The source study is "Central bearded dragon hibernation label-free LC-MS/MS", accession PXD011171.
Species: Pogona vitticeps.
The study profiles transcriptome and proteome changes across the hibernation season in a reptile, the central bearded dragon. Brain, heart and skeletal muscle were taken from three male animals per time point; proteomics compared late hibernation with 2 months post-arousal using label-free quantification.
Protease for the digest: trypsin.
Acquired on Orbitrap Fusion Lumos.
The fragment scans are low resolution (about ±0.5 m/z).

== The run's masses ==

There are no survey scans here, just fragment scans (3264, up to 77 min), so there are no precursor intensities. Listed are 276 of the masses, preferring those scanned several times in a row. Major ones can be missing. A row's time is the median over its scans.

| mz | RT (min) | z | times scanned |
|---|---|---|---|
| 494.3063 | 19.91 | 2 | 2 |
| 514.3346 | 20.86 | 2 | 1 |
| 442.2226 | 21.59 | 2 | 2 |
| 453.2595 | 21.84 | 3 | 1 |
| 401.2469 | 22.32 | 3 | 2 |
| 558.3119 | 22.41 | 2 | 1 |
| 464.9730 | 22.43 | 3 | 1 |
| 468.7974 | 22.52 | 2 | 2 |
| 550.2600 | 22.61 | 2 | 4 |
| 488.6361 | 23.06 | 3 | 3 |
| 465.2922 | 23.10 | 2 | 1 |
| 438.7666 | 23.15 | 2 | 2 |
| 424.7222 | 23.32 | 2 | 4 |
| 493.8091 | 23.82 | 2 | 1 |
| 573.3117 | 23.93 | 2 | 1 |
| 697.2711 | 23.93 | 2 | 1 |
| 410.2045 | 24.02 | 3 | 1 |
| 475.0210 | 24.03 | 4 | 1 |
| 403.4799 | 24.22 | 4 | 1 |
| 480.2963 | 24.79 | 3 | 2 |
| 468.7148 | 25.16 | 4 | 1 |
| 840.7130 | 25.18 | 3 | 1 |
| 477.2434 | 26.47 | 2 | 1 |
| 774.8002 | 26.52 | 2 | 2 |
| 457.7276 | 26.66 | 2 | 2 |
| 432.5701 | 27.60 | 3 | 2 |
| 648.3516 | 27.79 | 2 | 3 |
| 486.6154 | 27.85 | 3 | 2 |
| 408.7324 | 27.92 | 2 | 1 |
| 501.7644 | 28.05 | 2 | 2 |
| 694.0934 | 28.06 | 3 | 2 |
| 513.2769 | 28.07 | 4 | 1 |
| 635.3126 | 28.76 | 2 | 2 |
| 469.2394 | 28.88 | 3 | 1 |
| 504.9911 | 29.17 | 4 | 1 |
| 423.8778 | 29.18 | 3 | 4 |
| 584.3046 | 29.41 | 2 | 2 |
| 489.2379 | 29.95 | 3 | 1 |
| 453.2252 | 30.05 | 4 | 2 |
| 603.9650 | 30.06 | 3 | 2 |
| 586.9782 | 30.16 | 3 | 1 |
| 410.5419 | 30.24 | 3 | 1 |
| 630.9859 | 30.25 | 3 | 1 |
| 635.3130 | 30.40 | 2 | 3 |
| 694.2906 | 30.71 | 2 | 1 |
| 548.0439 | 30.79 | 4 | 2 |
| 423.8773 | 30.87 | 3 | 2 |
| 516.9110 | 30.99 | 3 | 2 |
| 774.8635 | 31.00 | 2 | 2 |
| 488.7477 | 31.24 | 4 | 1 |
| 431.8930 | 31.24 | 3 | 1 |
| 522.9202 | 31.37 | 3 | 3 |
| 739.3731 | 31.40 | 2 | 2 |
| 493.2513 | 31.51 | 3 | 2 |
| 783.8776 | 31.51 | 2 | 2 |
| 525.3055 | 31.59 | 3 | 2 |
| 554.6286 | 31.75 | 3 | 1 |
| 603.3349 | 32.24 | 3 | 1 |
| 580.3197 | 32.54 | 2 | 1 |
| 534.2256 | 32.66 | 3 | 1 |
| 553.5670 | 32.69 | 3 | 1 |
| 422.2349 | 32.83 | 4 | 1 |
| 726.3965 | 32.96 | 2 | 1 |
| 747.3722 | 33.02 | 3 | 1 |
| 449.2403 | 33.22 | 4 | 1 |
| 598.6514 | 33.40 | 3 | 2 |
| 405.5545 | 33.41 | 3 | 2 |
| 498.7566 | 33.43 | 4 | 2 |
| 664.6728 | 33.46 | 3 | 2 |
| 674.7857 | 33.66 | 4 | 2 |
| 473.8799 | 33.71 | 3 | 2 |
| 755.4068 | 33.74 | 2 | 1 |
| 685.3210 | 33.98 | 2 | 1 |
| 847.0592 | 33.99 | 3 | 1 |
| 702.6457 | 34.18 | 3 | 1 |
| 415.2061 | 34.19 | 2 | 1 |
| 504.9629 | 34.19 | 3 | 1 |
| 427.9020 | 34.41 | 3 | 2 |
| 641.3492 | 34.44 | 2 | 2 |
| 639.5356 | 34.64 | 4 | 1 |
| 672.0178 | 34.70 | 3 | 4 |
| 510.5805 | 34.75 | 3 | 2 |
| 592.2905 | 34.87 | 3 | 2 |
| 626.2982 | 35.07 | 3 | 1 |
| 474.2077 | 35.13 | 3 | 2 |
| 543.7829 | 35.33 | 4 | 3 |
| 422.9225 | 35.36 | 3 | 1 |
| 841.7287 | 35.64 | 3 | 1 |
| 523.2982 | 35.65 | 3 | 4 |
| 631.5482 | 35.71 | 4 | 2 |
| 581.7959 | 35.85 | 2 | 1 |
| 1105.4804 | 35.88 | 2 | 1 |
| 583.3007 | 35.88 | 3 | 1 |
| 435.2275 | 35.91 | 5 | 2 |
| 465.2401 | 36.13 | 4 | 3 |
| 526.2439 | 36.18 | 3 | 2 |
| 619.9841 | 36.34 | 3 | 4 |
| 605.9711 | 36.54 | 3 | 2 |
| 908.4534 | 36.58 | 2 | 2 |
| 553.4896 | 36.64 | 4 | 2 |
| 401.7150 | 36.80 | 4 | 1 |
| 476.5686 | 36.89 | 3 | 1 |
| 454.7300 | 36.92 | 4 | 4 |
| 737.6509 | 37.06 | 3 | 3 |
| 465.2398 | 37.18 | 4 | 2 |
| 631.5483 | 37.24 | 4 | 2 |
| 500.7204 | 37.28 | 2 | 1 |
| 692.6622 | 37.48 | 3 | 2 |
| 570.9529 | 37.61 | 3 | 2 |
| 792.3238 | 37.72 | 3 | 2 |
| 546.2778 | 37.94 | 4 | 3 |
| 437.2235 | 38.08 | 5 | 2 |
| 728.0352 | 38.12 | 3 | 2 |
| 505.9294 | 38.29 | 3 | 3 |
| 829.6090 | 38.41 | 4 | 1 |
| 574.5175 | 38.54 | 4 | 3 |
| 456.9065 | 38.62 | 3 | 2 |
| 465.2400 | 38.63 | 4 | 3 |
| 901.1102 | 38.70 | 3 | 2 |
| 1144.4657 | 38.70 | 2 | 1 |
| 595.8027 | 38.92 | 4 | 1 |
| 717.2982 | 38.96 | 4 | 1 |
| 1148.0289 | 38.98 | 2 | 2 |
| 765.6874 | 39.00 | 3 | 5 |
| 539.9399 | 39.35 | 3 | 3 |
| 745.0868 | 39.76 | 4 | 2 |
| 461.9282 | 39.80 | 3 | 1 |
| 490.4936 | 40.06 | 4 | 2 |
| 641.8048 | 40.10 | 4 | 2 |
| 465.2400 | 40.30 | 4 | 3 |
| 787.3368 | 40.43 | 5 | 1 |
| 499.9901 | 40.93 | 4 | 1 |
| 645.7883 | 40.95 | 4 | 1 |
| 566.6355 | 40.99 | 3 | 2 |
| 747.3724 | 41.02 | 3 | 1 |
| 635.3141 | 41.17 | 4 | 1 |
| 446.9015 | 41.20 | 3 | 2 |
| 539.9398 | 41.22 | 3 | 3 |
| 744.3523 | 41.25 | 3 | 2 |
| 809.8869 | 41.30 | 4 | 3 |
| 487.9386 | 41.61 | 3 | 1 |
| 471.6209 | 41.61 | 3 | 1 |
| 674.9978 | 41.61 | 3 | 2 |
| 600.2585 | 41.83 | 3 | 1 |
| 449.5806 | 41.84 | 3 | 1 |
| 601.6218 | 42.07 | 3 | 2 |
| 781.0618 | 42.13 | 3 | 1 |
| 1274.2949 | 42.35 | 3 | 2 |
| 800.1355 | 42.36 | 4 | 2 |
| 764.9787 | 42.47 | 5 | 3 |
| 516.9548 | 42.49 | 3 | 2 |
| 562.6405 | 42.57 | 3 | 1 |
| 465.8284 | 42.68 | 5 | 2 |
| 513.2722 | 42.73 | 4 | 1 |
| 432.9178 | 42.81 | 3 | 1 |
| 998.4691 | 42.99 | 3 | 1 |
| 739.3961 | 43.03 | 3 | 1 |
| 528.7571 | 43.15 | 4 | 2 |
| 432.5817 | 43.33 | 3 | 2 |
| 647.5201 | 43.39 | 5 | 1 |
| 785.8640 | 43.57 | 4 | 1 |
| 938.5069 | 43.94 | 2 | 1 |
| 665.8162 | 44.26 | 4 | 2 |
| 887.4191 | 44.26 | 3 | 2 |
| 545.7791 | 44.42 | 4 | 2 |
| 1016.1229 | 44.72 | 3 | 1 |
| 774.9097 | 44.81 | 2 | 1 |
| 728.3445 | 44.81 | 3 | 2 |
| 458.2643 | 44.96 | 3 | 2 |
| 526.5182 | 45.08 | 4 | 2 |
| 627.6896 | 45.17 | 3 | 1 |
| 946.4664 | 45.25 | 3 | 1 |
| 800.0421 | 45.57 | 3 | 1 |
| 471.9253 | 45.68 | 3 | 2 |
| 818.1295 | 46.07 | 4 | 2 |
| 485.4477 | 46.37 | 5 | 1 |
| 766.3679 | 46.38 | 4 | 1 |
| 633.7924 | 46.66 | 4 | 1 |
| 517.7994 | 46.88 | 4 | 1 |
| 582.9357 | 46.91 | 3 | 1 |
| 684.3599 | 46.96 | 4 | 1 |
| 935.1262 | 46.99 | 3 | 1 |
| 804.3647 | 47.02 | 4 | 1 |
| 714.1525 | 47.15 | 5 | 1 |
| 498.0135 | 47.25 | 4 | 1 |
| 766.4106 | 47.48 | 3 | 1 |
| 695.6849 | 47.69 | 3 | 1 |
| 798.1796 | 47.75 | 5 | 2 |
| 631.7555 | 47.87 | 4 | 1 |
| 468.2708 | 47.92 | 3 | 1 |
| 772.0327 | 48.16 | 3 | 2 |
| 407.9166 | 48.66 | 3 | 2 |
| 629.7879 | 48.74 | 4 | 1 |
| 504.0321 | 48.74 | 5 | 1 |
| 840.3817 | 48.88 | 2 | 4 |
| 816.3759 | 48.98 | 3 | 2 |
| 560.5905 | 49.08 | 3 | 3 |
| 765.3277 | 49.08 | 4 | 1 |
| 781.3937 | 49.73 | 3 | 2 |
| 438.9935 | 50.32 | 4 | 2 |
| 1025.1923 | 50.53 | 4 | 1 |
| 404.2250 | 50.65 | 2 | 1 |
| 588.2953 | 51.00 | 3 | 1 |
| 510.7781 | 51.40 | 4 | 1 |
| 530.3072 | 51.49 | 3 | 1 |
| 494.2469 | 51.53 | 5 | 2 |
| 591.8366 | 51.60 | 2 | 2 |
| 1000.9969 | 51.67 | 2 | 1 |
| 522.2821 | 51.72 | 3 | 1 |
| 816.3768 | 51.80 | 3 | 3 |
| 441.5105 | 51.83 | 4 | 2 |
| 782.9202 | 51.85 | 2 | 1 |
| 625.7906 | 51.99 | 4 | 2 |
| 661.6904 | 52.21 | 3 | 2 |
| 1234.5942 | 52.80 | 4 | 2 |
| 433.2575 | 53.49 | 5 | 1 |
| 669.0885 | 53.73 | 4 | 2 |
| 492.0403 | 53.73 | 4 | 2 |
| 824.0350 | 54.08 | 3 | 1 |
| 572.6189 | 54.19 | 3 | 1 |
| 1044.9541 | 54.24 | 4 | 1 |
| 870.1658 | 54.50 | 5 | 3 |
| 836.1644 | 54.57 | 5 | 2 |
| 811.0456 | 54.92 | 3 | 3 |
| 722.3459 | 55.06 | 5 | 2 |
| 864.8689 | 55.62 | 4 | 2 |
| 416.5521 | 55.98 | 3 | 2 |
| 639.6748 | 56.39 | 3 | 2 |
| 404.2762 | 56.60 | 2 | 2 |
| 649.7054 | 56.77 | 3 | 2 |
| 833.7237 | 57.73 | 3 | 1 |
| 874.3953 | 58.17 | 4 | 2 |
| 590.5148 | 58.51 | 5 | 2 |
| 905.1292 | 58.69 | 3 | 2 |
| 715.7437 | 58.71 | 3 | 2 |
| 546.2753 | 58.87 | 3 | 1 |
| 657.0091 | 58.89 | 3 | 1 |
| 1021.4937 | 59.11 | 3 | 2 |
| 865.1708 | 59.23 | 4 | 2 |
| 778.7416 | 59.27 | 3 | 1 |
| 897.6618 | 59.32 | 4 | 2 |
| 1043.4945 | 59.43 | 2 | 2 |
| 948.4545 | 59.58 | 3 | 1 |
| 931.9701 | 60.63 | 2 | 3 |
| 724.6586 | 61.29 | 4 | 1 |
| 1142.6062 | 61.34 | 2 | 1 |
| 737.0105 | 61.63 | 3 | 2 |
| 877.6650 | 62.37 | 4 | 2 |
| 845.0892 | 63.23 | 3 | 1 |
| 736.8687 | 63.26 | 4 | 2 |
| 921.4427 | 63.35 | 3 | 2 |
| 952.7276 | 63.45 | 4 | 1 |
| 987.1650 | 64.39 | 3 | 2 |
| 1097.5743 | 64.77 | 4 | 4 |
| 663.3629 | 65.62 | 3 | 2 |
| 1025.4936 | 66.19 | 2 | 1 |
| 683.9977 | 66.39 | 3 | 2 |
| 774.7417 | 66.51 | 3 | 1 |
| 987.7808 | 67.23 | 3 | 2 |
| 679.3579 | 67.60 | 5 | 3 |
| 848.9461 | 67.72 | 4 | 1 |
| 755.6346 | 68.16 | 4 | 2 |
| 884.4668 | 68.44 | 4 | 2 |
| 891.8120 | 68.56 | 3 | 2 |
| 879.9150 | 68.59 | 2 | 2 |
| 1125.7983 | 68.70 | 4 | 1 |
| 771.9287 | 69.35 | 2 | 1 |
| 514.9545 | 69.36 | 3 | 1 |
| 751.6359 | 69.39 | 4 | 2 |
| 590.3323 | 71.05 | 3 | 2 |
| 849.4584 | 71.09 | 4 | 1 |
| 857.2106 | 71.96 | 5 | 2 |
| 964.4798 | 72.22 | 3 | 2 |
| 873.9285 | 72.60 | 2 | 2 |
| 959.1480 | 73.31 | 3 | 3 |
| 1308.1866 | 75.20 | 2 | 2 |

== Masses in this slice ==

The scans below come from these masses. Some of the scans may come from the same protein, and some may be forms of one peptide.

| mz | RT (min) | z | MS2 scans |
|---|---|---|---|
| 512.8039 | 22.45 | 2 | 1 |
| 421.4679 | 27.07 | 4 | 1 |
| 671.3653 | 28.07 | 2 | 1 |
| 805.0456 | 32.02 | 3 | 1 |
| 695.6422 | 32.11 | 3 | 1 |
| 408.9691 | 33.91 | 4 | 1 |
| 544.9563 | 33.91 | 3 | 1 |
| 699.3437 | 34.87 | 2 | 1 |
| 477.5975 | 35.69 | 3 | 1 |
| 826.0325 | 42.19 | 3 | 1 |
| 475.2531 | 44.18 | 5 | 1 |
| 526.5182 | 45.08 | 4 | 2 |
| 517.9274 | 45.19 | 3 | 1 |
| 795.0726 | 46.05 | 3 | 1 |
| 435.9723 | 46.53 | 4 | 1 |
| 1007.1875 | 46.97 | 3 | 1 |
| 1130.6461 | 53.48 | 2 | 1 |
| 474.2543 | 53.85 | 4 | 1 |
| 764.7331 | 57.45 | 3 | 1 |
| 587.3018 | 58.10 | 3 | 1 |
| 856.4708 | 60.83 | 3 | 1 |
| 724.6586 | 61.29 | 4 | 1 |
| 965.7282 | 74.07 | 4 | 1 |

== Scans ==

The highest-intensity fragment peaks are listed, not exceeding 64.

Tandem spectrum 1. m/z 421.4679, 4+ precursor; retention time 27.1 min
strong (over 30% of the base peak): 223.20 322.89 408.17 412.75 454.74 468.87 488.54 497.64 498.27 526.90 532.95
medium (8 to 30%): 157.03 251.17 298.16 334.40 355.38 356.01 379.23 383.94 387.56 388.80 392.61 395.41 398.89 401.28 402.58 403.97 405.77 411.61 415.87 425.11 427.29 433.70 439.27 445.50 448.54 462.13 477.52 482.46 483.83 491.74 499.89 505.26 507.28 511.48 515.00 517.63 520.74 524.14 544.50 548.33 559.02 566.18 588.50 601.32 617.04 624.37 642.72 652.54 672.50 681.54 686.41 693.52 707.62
What it could be:
1) HIKHKYEKPAEESS	99%
From: Complex III subunit 9 (UQCR10, A0A6J0UBC0)
Fragment matches: {"223.20": "a2", "251.17": "b2", "322.89": "b5^2+", "379.23": "b3", "454.74": "b11^3+", "468.87": "b7^2+", "497.64": "b12^3+", "526.90": "b13^3+", "532.95": "b8^2+", "617.04": "b10^2+", "681.54": "b11^2+"}

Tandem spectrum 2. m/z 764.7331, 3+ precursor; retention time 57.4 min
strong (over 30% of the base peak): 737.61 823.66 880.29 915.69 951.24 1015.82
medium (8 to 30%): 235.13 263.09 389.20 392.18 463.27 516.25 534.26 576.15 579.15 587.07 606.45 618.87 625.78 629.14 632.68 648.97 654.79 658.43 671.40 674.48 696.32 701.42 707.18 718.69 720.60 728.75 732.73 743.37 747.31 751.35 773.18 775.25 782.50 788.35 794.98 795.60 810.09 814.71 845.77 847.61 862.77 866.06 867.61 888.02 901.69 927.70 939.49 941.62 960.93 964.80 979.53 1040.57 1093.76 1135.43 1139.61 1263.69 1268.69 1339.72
What it could be:
1) DFEAALGDPIGLEKERQIYK	99%
From: Sorbin and SH3 domain-containing protein 1 isoform X1 (SORBS1, A0ABM5FZZ8)
Fragment matches: {"235.13": "a2", "263.09": "b2", "392.18": "b3", "463.27": "b4", "516.25": "b5-H2O", "534.26": "b5", "632.68": "y10^2+", "737.61": "y12^2+", "794.98": "y13^2+", "823.66": "y14^2+", "880.29": "y15^2+", "915.69": "y16^2+", "951.24": "y17^2+", "1015.82": "y18^2+", "1093.76": "y8", "1263.69": "y10"}

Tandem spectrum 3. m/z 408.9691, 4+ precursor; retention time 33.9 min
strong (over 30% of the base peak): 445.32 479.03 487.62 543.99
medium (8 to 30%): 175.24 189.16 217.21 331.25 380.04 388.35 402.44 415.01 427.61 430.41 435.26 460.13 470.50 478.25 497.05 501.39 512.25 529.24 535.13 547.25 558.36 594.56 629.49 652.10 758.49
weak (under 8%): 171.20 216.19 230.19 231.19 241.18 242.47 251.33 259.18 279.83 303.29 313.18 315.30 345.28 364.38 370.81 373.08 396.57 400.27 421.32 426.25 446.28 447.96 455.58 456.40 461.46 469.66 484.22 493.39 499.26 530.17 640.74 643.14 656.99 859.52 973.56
What it could be:
1) SENDTINTEKVVKR	99%
From: Sorbin and SH3 domain-containing protein 1 isoform X1 (SORBS1, A0ABM5FZZ8)
Fragment matches: {"175.24": "y1", "189.16": "a2", "217.21": "b2", "251.33": "y4^2+", "313.18": "b3-H2O", "315.30": "y5^2+", "331.25": "b3", "380.04": "y6^2+", "402.44": "y3", "430.41": "y7^2+", "435.26": "y11^3+", "487.62": "y8^2+", "501.39": "y4", "529.24": "b5-H2O", "535.13": "y9-H2O^2+", "543.99": "y9^2+", "547.25": "b5", "594.56": "y10^2+", "629.49": "y5", "652.10": "y11^2+", "758.49": "y6", "859.52": "y7", "973.56": "y8"}

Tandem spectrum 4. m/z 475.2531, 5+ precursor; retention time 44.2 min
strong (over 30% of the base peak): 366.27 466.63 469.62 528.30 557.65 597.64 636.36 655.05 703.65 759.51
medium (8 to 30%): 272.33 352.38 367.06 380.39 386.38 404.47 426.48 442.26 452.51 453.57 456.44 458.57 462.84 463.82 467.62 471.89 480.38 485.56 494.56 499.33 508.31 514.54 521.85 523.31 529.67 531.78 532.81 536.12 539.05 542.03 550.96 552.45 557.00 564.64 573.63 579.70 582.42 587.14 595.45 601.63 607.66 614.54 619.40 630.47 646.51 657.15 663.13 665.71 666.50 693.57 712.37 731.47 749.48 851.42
What it could be:
1) IRTKPYPWGDGNHTLLHNPR	99%
From: Cytochrome c oxidase subunit 6A2, mitochondrial (COX6A2, A0A6J0UQL2)
Fragment matches: {"272.33": "y2", "380.39": "b6^2+", "386.38": "y3", "499.33": "b4", "521.85": "b8^2+", "523.31": "y4", "636.36": "y5", "693.57": "b12^2+", "731.47": "y6-H2O or a6", "749.48": "y6", "759.51": "b6"}

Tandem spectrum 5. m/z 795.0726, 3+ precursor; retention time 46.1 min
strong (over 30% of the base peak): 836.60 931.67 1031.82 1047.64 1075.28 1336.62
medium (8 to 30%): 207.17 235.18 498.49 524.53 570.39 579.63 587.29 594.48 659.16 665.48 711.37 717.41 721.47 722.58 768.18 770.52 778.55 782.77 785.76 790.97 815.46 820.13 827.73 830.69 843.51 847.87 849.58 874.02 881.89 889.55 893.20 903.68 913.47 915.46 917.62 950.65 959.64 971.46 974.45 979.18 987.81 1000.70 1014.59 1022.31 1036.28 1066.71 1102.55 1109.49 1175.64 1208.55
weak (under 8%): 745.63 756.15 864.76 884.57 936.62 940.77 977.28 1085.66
What it could be:
1) SFSSIDSNRDVQPTALAAKGYR	99%
From: Sorbin and SH3 domain-containing protein 1 isoform X1 (SORBS1, A0ABM5FZZ8)
Fragment matches: {"207.17": "a2", "235.18": "b2", "524.53": "y10^2+", "594.48": "y5", "665.48": "y6", "717.41": "b13^2+ or y20^3+", "768.18": "b14^2+", "778.55": "y7", "830.69": "y15^2+", "849.58": "y8", "874.02": "y16^2+", "931.67": "y17^2+", "950.65": "y9", "979.18": "y18-H2O^2+", "1014.59": "b20-H2O^2+", "1031.82": "y19^2+", "1047.64": "y10", "1075.28": "y20^2+", "1109.49": "b10", "1175.64": "y11", "1208.55": "b11", "1336.62": "b12"}

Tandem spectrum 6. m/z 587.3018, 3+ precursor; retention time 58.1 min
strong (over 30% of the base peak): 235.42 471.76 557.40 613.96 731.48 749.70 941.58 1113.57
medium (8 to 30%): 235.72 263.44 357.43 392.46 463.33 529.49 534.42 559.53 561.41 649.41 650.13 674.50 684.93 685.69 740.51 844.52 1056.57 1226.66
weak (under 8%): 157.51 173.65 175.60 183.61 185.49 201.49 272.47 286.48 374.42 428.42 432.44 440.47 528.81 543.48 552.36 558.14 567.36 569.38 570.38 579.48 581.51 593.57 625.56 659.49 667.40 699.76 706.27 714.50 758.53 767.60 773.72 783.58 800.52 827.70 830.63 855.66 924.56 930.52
Compared with scan 2, this peptide measures about 532.29 Da lighter. Recurring here: scan 2's b2, b3, b4 and b5. Moved by the same mass, divided by the ion's charge: that scan's y8 to 561.41 (y4 here), y10 to 731.48 (y6 here), y12^2+ to 471.76 (y8^2+ here), y13^2+ to 528.81 (y9^2+ here), y14^2+ to 557.40 (y10^2+ here).
What it could be:
1) DFEAALGDPIGLEKER	99%
From: Sorbin and SH3 domain-containing protein 1 isoform X1 (SORBS1, A0ABM5FZZ8)
Fragment matches: {"235.42": "a2", "263.44": "b2", "392.46": "b3", "432.44": "y3", "463.33": "b4", "471.76": "y8^2+", "528.81": "y9^2+", "534.42": "b5", "557.40": "y10^2+", "561.41": "y4", "581.51": "p-H2O^3+", "613.96": "y11^2+", "649.41": "y12^2+", "674.50": "y5", "684.93": "y13^2+", "714.50": "y6-NH3", "731.48": "y6", "740.51": "y14-H2O^2+", "749.70": "y14^2+", "844.52": "y7", "941.58": "y8", "1056.57": "y9", "1113.57": "y10", "1226.66": "y11"}

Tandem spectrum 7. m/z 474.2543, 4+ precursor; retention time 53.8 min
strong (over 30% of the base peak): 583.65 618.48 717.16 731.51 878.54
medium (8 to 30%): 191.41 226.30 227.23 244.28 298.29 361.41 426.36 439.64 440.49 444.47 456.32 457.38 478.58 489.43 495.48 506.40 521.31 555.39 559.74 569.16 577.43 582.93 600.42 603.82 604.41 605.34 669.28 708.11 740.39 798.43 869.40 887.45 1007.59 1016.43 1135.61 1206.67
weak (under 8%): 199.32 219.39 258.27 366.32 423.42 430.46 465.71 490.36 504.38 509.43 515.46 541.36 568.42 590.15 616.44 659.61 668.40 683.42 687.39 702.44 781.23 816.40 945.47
What it could be:
1) FADKPEAGAEFIEKTLK	99%
From: 3-hydroxyacyl-CoA dehydrogenase (HADH, A0A6J0TYF5)
Fragment matches: {"361.41": "y3", "366.32": "y6^2+", "444.47": "b9^2+", "478.58": "y13^3+", "489.43": "y4", "490.36": "y4 isotope", "495.48": "y8-H2O^2+", "504.38": "y8^2+", "521.31": "y14^3+", "541.36": "b5-H2O", "568.42": "y10^2+", "600.42": "y5-H2O", "603.82": "y11^2+", "618.48": "y5", "668.40": "y12^2+", "708.11": "y13-H2O^2+", "717.16": "y13^2+", "731.51": "y6", "781.23": "y14^2+", "798.43": "b8-H2O", "816.40": "b8", "869.40": "b9-H2O", "878.54": "y7", "887.45": "b9", "1007.59": "y8", "1016.43": "b10", "1135.61": "y10", "1206.67": "y11"}

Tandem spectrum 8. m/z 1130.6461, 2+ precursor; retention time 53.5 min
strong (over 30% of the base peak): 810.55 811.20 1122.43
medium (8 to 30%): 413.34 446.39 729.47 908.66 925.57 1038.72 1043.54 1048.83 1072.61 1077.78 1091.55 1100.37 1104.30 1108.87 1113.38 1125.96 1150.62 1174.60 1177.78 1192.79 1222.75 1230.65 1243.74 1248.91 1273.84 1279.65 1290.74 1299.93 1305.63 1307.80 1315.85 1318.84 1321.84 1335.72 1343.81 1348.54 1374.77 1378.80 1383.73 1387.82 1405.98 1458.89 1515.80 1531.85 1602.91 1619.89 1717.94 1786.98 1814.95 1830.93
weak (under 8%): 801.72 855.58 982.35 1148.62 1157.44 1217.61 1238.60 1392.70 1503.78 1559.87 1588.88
What it could be:
1) GQKVLDSGAPIRIPVGPETLGR	90%
From: ATP synthase subunit beta (ATP5F1B, A0A6J0SV67)
Fragment matches: {"413.34": "b4", "446.39": "y4", "729.47": "y7", "801.72": "y16-H2O^2+", "810.55": "y16^2+", "925.57": "y9", "1038.72": "y10", "1177.78": "y11-NH3", "1222.75": "b12", "1290.74": "y12-NH3", "1307.80": "y12", "1318.84": "b13-NH3", "1335.72": "b13", "1387.82": "y13-NH3", "1458.89": "y14-NH3", "1503.78": "a15", "1515.80": "y15-NH3", "1531.85": "b15", "1588.88": "b16", "1602.91": "y16-NH3", "1619.89": "y16", "1717.94": "y17-NH3", "1814.95": "b18"}

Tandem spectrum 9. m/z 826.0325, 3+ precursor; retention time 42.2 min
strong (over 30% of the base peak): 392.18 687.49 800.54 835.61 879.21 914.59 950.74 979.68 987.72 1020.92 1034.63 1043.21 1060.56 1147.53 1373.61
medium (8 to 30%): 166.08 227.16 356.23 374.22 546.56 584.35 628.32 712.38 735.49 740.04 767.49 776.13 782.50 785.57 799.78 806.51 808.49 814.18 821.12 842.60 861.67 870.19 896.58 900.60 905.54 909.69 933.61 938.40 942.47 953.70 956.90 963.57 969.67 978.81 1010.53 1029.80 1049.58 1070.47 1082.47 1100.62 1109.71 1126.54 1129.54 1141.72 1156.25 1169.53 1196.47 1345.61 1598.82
What it could be:
1) TNFHQRFESPEPQASAEQPEM(ox)	99%
From: Vacuolar protein sorting-associated protein 26A isoform X1 (VPS26A, A0ABM5G0X5)
Fragment matches: {"166.08": "y1", "374.22": "y3-H2O", "392.18": "y3", "628.32": "b5", "687.49": "b11^2+", "799.78": "b13^2+", "835.61": "b14^2+", "870.19": "b15-H2O^2+", "879.21": "b15^2+", "905.54": "b16-H2O^2+", "914.59": "b16^2+", "978.81": "b17^2+", "1043.21": "b18^2+", "1060.56": "b8", "1082.47": "b19-H2O^2+", "1129.54": "b9-H2O", "1147.53": "b9", "1156.25": "b20^2+", "1373.61": "b11", "1598.82": "b13"}

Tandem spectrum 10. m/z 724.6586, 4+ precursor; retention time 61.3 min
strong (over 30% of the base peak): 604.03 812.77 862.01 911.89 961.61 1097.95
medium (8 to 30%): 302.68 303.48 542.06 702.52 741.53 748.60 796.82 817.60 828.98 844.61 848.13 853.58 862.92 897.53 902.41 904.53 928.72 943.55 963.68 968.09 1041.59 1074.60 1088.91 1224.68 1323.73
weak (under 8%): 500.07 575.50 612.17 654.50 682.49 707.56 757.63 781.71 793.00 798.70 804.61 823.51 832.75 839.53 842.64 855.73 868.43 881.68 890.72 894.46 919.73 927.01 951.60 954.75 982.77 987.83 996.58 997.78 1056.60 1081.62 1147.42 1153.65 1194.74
What it could be:
1) LSKAVLETQAGQLRQVVLGSDVPTMVR	99%
From: Atypical kinase COQ8A, mitochondrial (COQ8A, A0A6J0UWB3)
Fragment matches: {"542.06": "b15^3+", "702.52": "y6", "741.53": "b7", "748.60": "b14^2+", "812.77": "b15^2+", "817.60": "y7", "842.64": "b8", "862.01": "b16^2+", "890.72": "y16-H2O^2+", "904.53": "y8", "911.89": "b17^2+", "943.55": "y9-H2O", "954.75": "y18-H2O^2+", "961.61": "y9", "963.68": "y18^2+", "968.09": "b18^2+", "996.58": "b19^2+", "1041.59": "b10", "1056.60": "y10-H2O", "1074.60": "y10", "1081.62": "b11-NH3", "1088.91": "b21-H2O^2+", "1097.95": "b21^2+", "1147.42": "b22^2+"}

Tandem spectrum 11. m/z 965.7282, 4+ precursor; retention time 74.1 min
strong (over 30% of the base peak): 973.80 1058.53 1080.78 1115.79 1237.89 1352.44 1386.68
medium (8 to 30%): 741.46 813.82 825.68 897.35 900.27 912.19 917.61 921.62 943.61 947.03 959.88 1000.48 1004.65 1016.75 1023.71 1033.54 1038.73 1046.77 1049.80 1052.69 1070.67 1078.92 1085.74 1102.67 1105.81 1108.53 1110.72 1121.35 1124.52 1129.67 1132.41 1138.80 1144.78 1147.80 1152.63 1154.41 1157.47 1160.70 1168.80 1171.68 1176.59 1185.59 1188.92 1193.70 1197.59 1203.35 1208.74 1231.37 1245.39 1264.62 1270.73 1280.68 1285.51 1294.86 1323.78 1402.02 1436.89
What it could be:
1) EVRVEESTQVGGDPFANVFGDFLGRESLGSFGSITR	90%
From: Filamin-C isoform X1 (FLNC, A0ABM5GLI9)
Fragment matches: {"973.80": "y18^2+", "1058.53": "b9", "1115.79": "y21^2+", "1157.47": "b10", "1197.59": "b11-NH3", "1237.89": "y23^2+", "1323.78": "y25^2+", "1352.44": "y26^2+", "1386.68": "b13", "1402.02": "y27^2+"}

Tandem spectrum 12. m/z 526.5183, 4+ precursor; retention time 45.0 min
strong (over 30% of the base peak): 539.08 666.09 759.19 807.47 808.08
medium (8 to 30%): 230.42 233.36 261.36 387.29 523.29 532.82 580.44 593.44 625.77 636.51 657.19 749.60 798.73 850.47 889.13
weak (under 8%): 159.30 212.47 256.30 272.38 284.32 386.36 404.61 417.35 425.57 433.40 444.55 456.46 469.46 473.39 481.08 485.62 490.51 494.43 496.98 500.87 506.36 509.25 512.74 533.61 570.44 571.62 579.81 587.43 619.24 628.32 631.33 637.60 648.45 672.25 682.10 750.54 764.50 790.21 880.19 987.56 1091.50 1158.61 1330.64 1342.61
Against scan 4, the neutral mass is about 269.19 Da lighter. Shared peaks include that scan's y2, y3, y4, y5 and y6. Shifted by that mass: that scan's b4 to 230.42 (b2 here), b6 to 490.51 (b4 here).
What it could be:
1) TKPYPWGDGNHTLLHNPR	99%
From: Cytochrome c oxidase subunit 6A2, mitochondrial (COX6A2, A0A6J0UQL2)
Fragment matches: {"159.30": "imm(W)", "230.42": "b2", "272.38": "y2", "386.36": "y3", "387.29": "b6^2+ or y10^3+", "490.51": "b4", "494.43": "y8^2+", "523.29": "y4", "532.82": "y14-H2O^3+", "539.08": "y14^3+", "570.44": "b5-NH3", "587.43": "b5", "593.44": "y15^3+", "625.77": "y16^3+", "636.51": "y5", "657.19": "y12-H2O^2+", "666.09": "y12^2+", "749.60": "y6", "750.54": "y6 isotope", "759.19": "y13^2+", "798.73": "y14-H2O^2+", "807.47": "y14^2+", "850.47": "y7 or b15-H2O^2+", "889.13": "y15^2+", "987.56": "y8", "1158.61": "y10"}

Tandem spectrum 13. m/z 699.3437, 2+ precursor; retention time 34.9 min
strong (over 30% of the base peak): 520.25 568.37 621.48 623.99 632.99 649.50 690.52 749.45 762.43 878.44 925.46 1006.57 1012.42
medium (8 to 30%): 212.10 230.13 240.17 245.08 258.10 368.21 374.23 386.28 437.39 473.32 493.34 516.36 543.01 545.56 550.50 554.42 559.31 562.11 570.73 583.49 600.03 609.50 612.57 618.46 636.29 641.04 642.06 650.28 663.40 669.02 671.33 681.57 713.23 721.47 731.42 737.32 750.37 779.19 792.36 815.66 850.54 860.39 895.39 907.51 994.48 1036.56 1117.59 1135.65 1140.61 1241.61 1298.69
What it could be:
1) VGTKSYIEKEED	99%
From: Nuclear speckle splicing regulatory protein 1 (NSRP1, A0A6J0UEN8)
Fragment matches: {"230.13": "a3", "240.17": "b3-H2O", "245.08": "y2-H2O", "258.10": "b3", "368.21": "b4-H2O", "386.28": "b4", "473.32": "b5", "520.25": "y4", "568.37": "b10^2+", "621.48": "y10^2+", "632.99": "b11^2+", "636.29": "b6", "649.50": "y5", "690.52": "p-H2O^2+", "721.47": "a7", "731.42": "b7-H2O", "749.45": "b7", "750.37": "b7 isotope", "762.43": "y6", "850.54": "a8", "860.39": "b8-H2O", "878.44": "b8", "925.46": "y7", "994.48": "y8-H2O", "1006.57": "b9", "1012.42": "y8", "1117.59": "b10-H2O", "1135.65": "b10", "1140.61": "y9", "1241.61": "y10", "1298.69": "y11"}

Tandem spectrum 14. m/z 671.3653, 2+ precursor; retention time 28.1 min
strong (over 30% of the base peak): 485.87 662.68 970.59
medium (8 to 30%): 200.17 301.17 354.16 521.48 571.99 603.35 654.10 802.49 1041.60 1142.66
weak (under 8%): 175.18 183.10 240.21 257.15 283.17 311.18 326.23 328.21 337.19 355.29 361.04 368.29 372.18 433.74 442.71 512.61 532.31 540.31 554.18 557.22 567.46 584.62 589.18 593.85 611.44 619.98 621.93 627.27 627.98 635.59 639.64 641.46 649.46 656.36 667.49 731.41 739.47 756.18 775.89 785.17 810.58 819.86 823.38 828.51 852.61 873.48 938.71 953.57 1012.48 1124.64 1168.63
What it could be:
1) AQTAPAAKAGAATGR	99%
From: ATP synthase subunit beta (ATP5F1B, A0A6J0SV67)
Fragment matches: {"175.18": "y1", "183.10": "b2-NH3", "200.17": "b2", "283.17": "b3-H2O", "301.17": "b3", "354.16": "b4-H2O", "372.18": "b4", "485.87": "y11^2+", "521.48": "y12^2+", "532.31": "y6", "571.99": "y13^2+", "603.35": "y7", "662.68": "p-H2O^2+", "731.41": "y8", "739.47": "b8", "802.49": "y9", "810.58": "b9", "873.48": "y10", "953.57": "y11-NH3", "970.59": "y11", "1041.60": "y12", "1142.66": "y13"}

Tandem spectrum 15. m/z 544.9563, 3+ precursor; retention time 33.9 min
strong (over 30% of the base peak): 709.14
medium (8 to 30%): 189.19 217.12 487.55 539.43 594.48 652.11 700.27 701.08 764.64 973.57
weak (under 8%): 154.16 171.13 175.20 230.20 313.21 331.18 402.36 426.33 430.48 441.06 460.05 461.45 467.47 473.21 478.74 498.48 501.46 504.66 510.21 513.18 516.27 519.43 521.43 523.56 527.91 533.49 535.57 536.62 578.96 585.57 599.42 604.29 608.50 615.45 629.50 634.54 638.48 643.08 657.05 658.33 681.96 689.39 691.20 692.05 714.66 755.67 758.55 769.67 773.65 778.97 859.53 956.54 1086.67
Same neutral mass as scan 3, in a different charge state and at about the same time. The peaks in common include that scan's y5, y6, y7, y7^2+, y8, y8^2+, y10^2+ and y11^2+.
What it could be:
1) SENDTINTEKVVKR	99%
From: Sorbin and SH3 domain-containing protein 1 isoform X1 (SORBS1, A0ABM5FZZ8)
Fragment matches: {"175.20": "y1", "189.19": "a2", "217.12": "b2", "313.21": "b3-H2O", "331.18": "b3", "402.36": "y3", "430.48": "y7^2+", "487.55": "y8^2+", "501.46": "y4", "594.48": "y10^2+", "629.50": "y5", "652.11": "y11^2+", "700.27": "y12-H2O^2+ or y12-NH3^2+", "709.14": "y12^2+", "758.55": "y6", "764.64": "y13-H2O^2+", "773.65": "y13^2+", "859.53": "y7", "956.54": "y8-NH3", "973.57": "y8", "1086.67": "y9"}

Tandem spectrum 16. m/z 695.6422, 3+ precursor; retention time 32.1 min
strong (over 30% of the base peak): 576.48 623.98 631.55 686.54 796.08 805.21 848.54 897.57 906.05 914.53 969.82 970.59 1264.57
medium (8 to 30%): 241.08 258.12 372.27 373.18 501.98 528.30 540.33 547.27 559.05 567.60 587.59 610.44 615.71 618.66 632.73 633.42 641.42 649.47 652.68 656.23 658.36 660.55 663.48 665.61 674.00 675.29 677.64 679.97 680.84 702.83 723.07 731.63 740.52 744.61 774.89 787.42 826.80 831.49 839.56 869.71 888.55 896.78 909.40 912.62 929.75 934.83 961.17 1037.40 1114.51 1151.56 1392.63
What it could be:
1) SKHSPNEEQNIQSESDQQ	99%
From: Protein farnesyltransferase/geranylgeranyltransferase type-1 subunit alpha (FNTA, A0A6J0U8E7)
Fragment matches: {"258.12": "y2-NH3", "373.18": "y3-NH3", "576.48": "b10^2+", "623.98": "b11-H2O^2+", "675.29": "y6-H2O", "740.52": "b13^2+", "796.08": "b14-H2O^2+", "805.21": "b14^2+", "839.56": "b15-H2O^2+", "848.54": "b15^2+", "906.05": "b16^2+", "909.40": "b8", "969.82": "b17^2+", "1037.40": "b9", "1151.56": "b10", "1264.57": "b11", "1392.63": "b12"}

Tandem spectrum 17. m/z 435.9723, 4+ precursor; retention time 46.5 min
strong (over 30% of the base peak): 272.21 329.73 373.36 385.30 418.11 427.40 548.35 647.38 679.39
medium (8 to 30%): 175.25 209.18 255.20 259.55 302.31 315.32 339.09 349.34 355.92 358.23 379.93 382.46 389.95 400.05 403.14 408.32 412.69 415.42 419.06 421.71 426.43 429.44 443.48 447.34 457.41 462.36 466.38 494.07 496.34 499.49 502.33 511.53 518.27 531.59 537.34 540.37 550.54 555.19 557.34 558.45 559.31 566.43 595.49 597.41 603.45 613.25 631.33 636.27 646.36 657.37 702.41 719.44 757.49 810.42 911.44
What it could be:
1) AHGHDLAKTMMYIPR	99%
From: Cytochrome c oxidase subunit 4 (COX4I1, A0ABM5EUH3)
Fragment matches: {"175.25": "y1", "209.18": "b2", "255.20": "y2-NH3", "272.21": "y2", "385.30": "y3", "403.14": "b4", "466.38": "b9^2+", "518.27": "b5", "548.35": "y4", "597.41": "b11^2+", "631.33": "b6", "679.39": "y5", "702.41": "b7", "810.42": "y6", "911.44": "y7"}

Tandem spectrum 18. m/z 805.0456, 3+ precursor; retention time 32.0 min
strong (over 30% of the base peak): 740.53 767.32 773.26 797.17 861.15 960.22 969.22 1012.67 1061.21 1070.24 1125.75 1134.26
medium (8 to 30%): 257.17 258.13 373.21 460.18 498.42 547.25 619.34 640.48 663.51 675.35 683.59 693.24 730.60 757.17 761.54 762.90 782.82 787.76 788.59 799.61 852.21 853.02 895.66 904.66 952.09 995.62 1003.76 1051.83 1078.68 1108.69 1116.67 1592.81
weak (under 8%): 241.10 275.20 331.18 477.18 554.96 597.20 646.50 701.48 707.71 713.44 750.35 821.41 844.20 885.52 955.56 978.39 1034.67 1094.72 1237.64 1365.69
Compared with scan 16, the neutral mass is about 328.21 Da heavier. Moved by the same mass, divided by the ion's charge: that scan's b8 to 1237.64 (b11 here), b9 to 1365.69 (b12 here), b10^2+ to 740.53 (b13^2+ here), b11 to 1592.81 (b14 here), b13^2+ to 904.66 (b16^2+ here).
What it could be:
1) SLKSKHSPNEEQNIQSESDQQ	99%
From: Protein farnesyltransferase/geranylgeranyltransferase type-1 subunit alpha (FNTA, A0A6J0U8E7)
Fragment matches: {"257.17": "y2-H2O", "258.13": "y2-NH3", "275.20": "y2", "373.21": "y3-NH3", "460.18": "y4-NH3", "477.18": "y4", "554.96": "b10^2+", "619.34": "b11^2+", "646.50": "b17^3+", "663.51": "b6-H2O", "675.35": "y6-H2O or b18^3+", "683.59": "b12^2+", "693.24": "y6", "740.53": "b13^2+", "750.35": "b7-H2O", "797.17": "b14^2+", "821.41": "y7", "852.21": "b15-H2O^2+", "861.15": "b15^2+", "895.66": "b16-H2O^2+", "904.66": "b16^2+", "960.22": "b17-H2O^2+", "969.22": "b17^2+", "1003.76": "b18-H2O^2+", "1012.67": "b18^2+", "1061.21": "b19-H2O^2+", "1070.24": "b19^2+", "1108.69": "b10", "1134.26": "b20^2+", "1237.64": "b11", "1365.69": "b12", "1592.81": "b14"}

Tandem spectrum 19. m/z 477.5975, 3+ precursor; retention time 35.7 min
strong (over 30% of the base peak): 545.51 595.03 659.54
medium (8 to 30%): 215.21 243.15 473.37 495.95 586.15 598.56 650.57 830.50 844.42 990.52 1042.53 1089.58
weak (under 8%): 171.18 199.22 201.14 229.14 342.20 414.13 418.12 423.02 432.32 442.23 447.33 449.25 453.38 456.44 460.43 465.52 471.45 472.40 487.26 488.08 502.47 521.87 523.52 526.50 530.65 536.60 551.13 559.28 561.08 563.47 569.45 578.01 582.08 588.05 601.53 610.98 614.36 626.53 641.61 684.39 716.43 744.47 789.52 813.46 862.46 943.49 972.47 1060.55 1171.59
What it could be:
1) IEVVC(cam)NDRLGKK	99%
From: Ubiquitin-like protein 5 (UBL5, A0A6J0SIG2)
Fragment matches: {"215.21": "a2", "243.15": "b2", "342.20": "b3", "495.95": "y8^2+", "545.51": "y9^2+", "586.15": "y10-H2O^2+ or y10-NH3^2+", "595.03": "y10^2+", "601.53": "y5", "650.57": "y11-H2O^2+", "659.54": "y11^2+", "716.43": "y6", "830.50": "y7", "972.47": "y8-H2O", "990.52": "y8", "1089.58": "y9", "1171.59": "y10-NH3"}

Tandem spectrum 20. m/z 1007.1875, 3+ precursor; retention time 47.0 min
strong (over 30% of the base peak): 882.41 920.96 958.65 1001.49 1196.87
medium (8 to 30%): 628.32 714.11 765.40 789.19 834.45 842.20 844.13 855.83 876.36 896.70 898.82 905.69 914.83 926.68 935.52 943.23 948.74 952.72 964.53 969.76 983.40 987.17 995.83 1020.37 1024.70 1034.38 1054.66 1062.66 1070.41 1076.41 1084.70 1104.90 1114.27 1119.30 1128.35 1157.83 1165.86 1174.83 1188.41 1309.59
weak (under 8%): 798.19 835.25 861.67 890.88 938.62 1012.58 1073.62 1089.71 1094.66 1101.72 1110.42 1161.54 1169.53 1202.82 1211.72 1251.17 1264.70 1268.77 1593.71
What it could be: none found

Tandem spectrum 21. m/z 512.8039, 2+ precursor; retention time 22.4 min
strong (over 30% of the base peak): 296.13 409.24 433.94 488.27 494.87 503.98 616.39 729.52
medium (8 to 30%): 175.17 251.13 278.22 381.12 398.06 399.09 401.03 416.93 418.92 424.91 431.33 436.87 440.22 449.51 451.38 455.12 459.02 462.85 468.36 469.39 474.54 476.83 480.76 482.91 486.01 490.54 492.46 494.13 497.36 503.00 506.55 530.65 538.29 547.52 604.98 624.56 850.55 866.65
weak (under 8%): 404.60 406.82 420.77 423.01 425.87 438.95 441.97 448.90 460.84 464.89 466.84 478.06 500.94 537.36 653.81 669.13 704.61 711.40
What it could be:
1) ASHLRTLAR	65%
From: Uncharacterized protein isoform X1 (LOC110082536, A0ABM5GM39), if the peptide is right
Fragment matches: {"175.17": "y1", "278.22": "b3-H2O", "296.13": "b3", "409.24": "b4", "433.94": "y7^2+", "503.98": "p-H2O^2+", "537.36": "a5", "616.39": "y5", "711.40": "y6-H2O", "729.52": "y6", "850.55": "b8", "866.65": "y7"}

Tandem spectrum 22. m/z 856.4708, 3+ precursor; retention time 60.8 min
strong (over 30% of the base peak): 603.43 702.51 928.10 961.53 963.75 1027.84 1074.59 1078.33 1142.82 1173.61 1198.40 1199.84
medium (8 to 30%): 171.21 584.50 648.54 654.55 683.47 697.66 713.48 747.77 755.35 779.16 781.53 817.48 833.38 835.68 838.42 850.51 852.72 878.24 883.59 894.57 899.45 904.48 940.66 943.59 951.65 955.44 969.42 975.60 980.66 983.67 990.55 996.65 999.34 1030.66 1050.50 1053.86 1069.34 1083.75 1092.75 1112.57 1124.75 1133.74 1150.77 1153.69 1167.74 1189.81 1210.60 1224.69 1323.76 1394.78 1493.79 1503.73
Compared with scan 10, the neutral mass is about 328.21 Da lighter. Recurring here: scan 10's y6, y7, y8, y9, y10 and y18^2+. Moved by the same mass, divided by the ion's charge: that scan's b10 to 713.48 (b7 here), b14^2+ to 584.50 (b11^2+ here), b15^2+ to 648.54 (b12^2+ here), b17^2+ to 747.77 (b14^2+ here).
What it could be:
1) AVLETQAGQLRQVVLGSDVPTMVR	99%
From: Atypical kinase COQ8A, mitochondrial (COQ8A, A0A6J0UWB3)
Fragment matches: {"171.21": "b2", "584.50": "b11^2+", "603.43": "y5", "648.54": "b12^2+", "702.51": "y6", "713.48": "b7", "747.77": "b14^2+", "779.16": "y14^2+", "817.48": "y7", "835.68": "y15^2+", "850.51": "p-H2O^3+", "899.45": "y16^2+", "904.48": "y8", "928.10": "y17^2+", "943.59": "y9-H2O", "961.53": "y9", "963.75": "y18^2+", "1027.84": "y19^2+", "1074.59": "y10", "1078.33": "y20^2+", "1133.74": "y21-H2O^2+", "1142.82": "y21^2+", "1167.74": "b11", "1173.61": "y11", "1394.78": "b13", "1493.79": "b14"}

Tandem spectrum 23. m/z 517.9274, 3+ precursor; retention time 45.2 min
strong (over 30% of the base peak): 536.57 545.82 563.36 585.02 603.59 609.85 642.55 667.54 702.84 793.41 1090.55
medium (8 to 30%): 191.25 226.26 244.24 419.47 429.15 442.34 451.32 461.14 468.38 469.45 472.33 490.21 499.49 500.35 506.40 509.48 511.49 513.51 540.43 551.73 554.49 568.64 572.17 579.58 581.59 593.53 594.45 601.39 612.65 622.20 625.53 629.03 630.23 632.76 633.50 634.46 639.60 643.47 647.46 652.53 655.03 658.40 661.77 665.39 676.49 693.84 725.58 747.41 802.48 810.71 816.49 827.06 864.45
Against scan 7, the neutral mass is about 342.23 Da lighter. Recurring here: that scan's b8. Moved by the same mass, divided by the ion's charge: that scan's y8 to 665.39 (y5 here), y10 to 793.41 (y7 here), y11 to 864.45 (y8 here), y13^2+ to 545.82 (y10^2+ here), y14^2+ to 609.85 (y11^2+ here).
What it could be:
1) FADKPEAGAEFIEK	99%
From: 3-hydroxyacyl-CoA dehydrogenase (HADH, A0A6J0TYF5)
Fragment matches: {"545.82": "y10^2+", "609.85": "y11^2+", "665.39": "y5", "667.54": "y12^2+", "702.84": "y13^2+", "793.41": "y7", "816.49": "b8", "864.45": "y8", "1090.55": "y10"}

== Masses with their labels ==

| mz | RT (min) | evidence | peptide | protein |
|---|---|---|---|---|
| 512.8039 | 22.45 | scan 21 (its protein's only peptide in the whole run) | ASHLRTLAR (uncertain) | Uncharacterized protein isoform X1 (A0ABM5GM39), if the peptide is right (rests on one peptide) |
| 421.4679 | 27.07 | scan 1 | HIKHKYEKPAEESS | UQCR10 |
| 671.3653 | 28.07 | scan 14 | AQTAPAAKAGAATGR | ATP5F1B |
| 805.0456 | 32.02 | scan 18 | SLKSKHSPNEEQNIQSESDQQ | FNTA |
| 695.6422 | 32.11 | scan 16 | SKHSPNEEQNIQSESDQQ | FNTA |
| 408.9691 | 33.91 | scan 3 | SENDTINTEKVVKR | SORBS1 |
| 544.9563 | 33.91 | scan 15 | SENDTINTEKVVKR | SORBS1 |
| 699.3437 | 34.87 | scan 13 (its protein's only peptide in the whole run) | VGTKSYIEKEED | NSRP1 (rests on one peptide) |
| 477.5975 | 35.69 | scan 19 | IEVVC(cam)NDRLGKK | UBL5 |
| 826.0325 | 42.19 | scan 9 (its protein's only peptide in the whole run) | TNFHQRFESPEPQASAEQPEM(ox) | VPS26A (rests on one peptide) |
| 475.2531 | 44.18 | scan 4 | IRTKPYPWGDGNHTLLHNPR | COX6A2 |
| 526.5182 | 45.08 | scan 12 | TKPYPWGDGNHTLLHNPR | COX6A2 |
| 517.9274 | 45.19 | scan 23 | FADKPEAGAEFIEK | HADH |
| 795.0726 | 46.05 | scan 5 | SFSSIDSNRDVQPTALAAKGYR | SORBS1 |
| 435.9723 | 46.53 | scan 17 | AHGHDLAKTMMYIPR | COX4I1 |
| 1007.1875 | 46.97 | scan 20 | unassigned | - |
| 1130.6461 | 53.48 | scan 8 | GQKVLDSGAPIRIPVGPETLGR | ATP5F1B |
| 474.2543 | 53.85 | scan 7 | FADKPEAGAEFIEKTLK | HADH |
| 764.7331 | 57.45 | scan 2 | DFEAALGDPIGLEKERQIYK | SORBS1 |
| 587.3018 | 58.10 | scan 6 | DFEAALGDPIGLEKER | SORBS1 |
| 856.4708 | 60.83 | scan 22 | AVLETQAGQLRQVVLGSDVPTMVR | COQ8A |
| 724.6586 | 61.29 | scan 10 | LSKAVLETQAGQLRQVVLGSDVPTMVR | COQ8A |
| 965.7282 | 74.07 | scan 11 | EVRVEESTQVGGDPFANVFGDFLGRESLGSFGSITR | FLNC |

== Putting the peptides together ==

- Scans 2, 3, 5, 6 and 15: 4 peptides of Sorbin and SH3 domain-containing protein 1 isoform X1 (SORBS1, A0ABM5FZZ8). These scans cover residues 82-103, 722-735 and 906-925 of its 2131 residues.
- Scans 4 and 12: 2 peptides of Cytochrome c oxidase subunit 6A2, mitochondrial (COX6A2, A0A6J0UQL2). These scans cover residues 77-96 of its 111 residues.
- Scans 7 and 23: 2 peptides of 3-hydroxyacyl-CoA dehydrogenase (HADH, A0A6J0TYF5). These scans cover residues 78-94 of its 310 residues.
- Scans 8 and 14: 2 peptides of ATP synthase subunit beta (ATP5F1B, A0A6J0SV67). These scans cover residues 51-65 and 125-146 of its 531 residues.
- Scans 10 and 22: 2 peptides of Atypical kinase COQ8A, mitochondrial (COQ8A, A0A6J0UWB3). These scans cover residues 15-41 of its 649 residues.
- Scans 16 and 18: 2 peptides of Protein farnesyltransferase/geranylgeranyltransferase type-1 subunit alpha (FNTA, A0A6J0U8E7). These scans cover residues 340-360 of its 360 residues.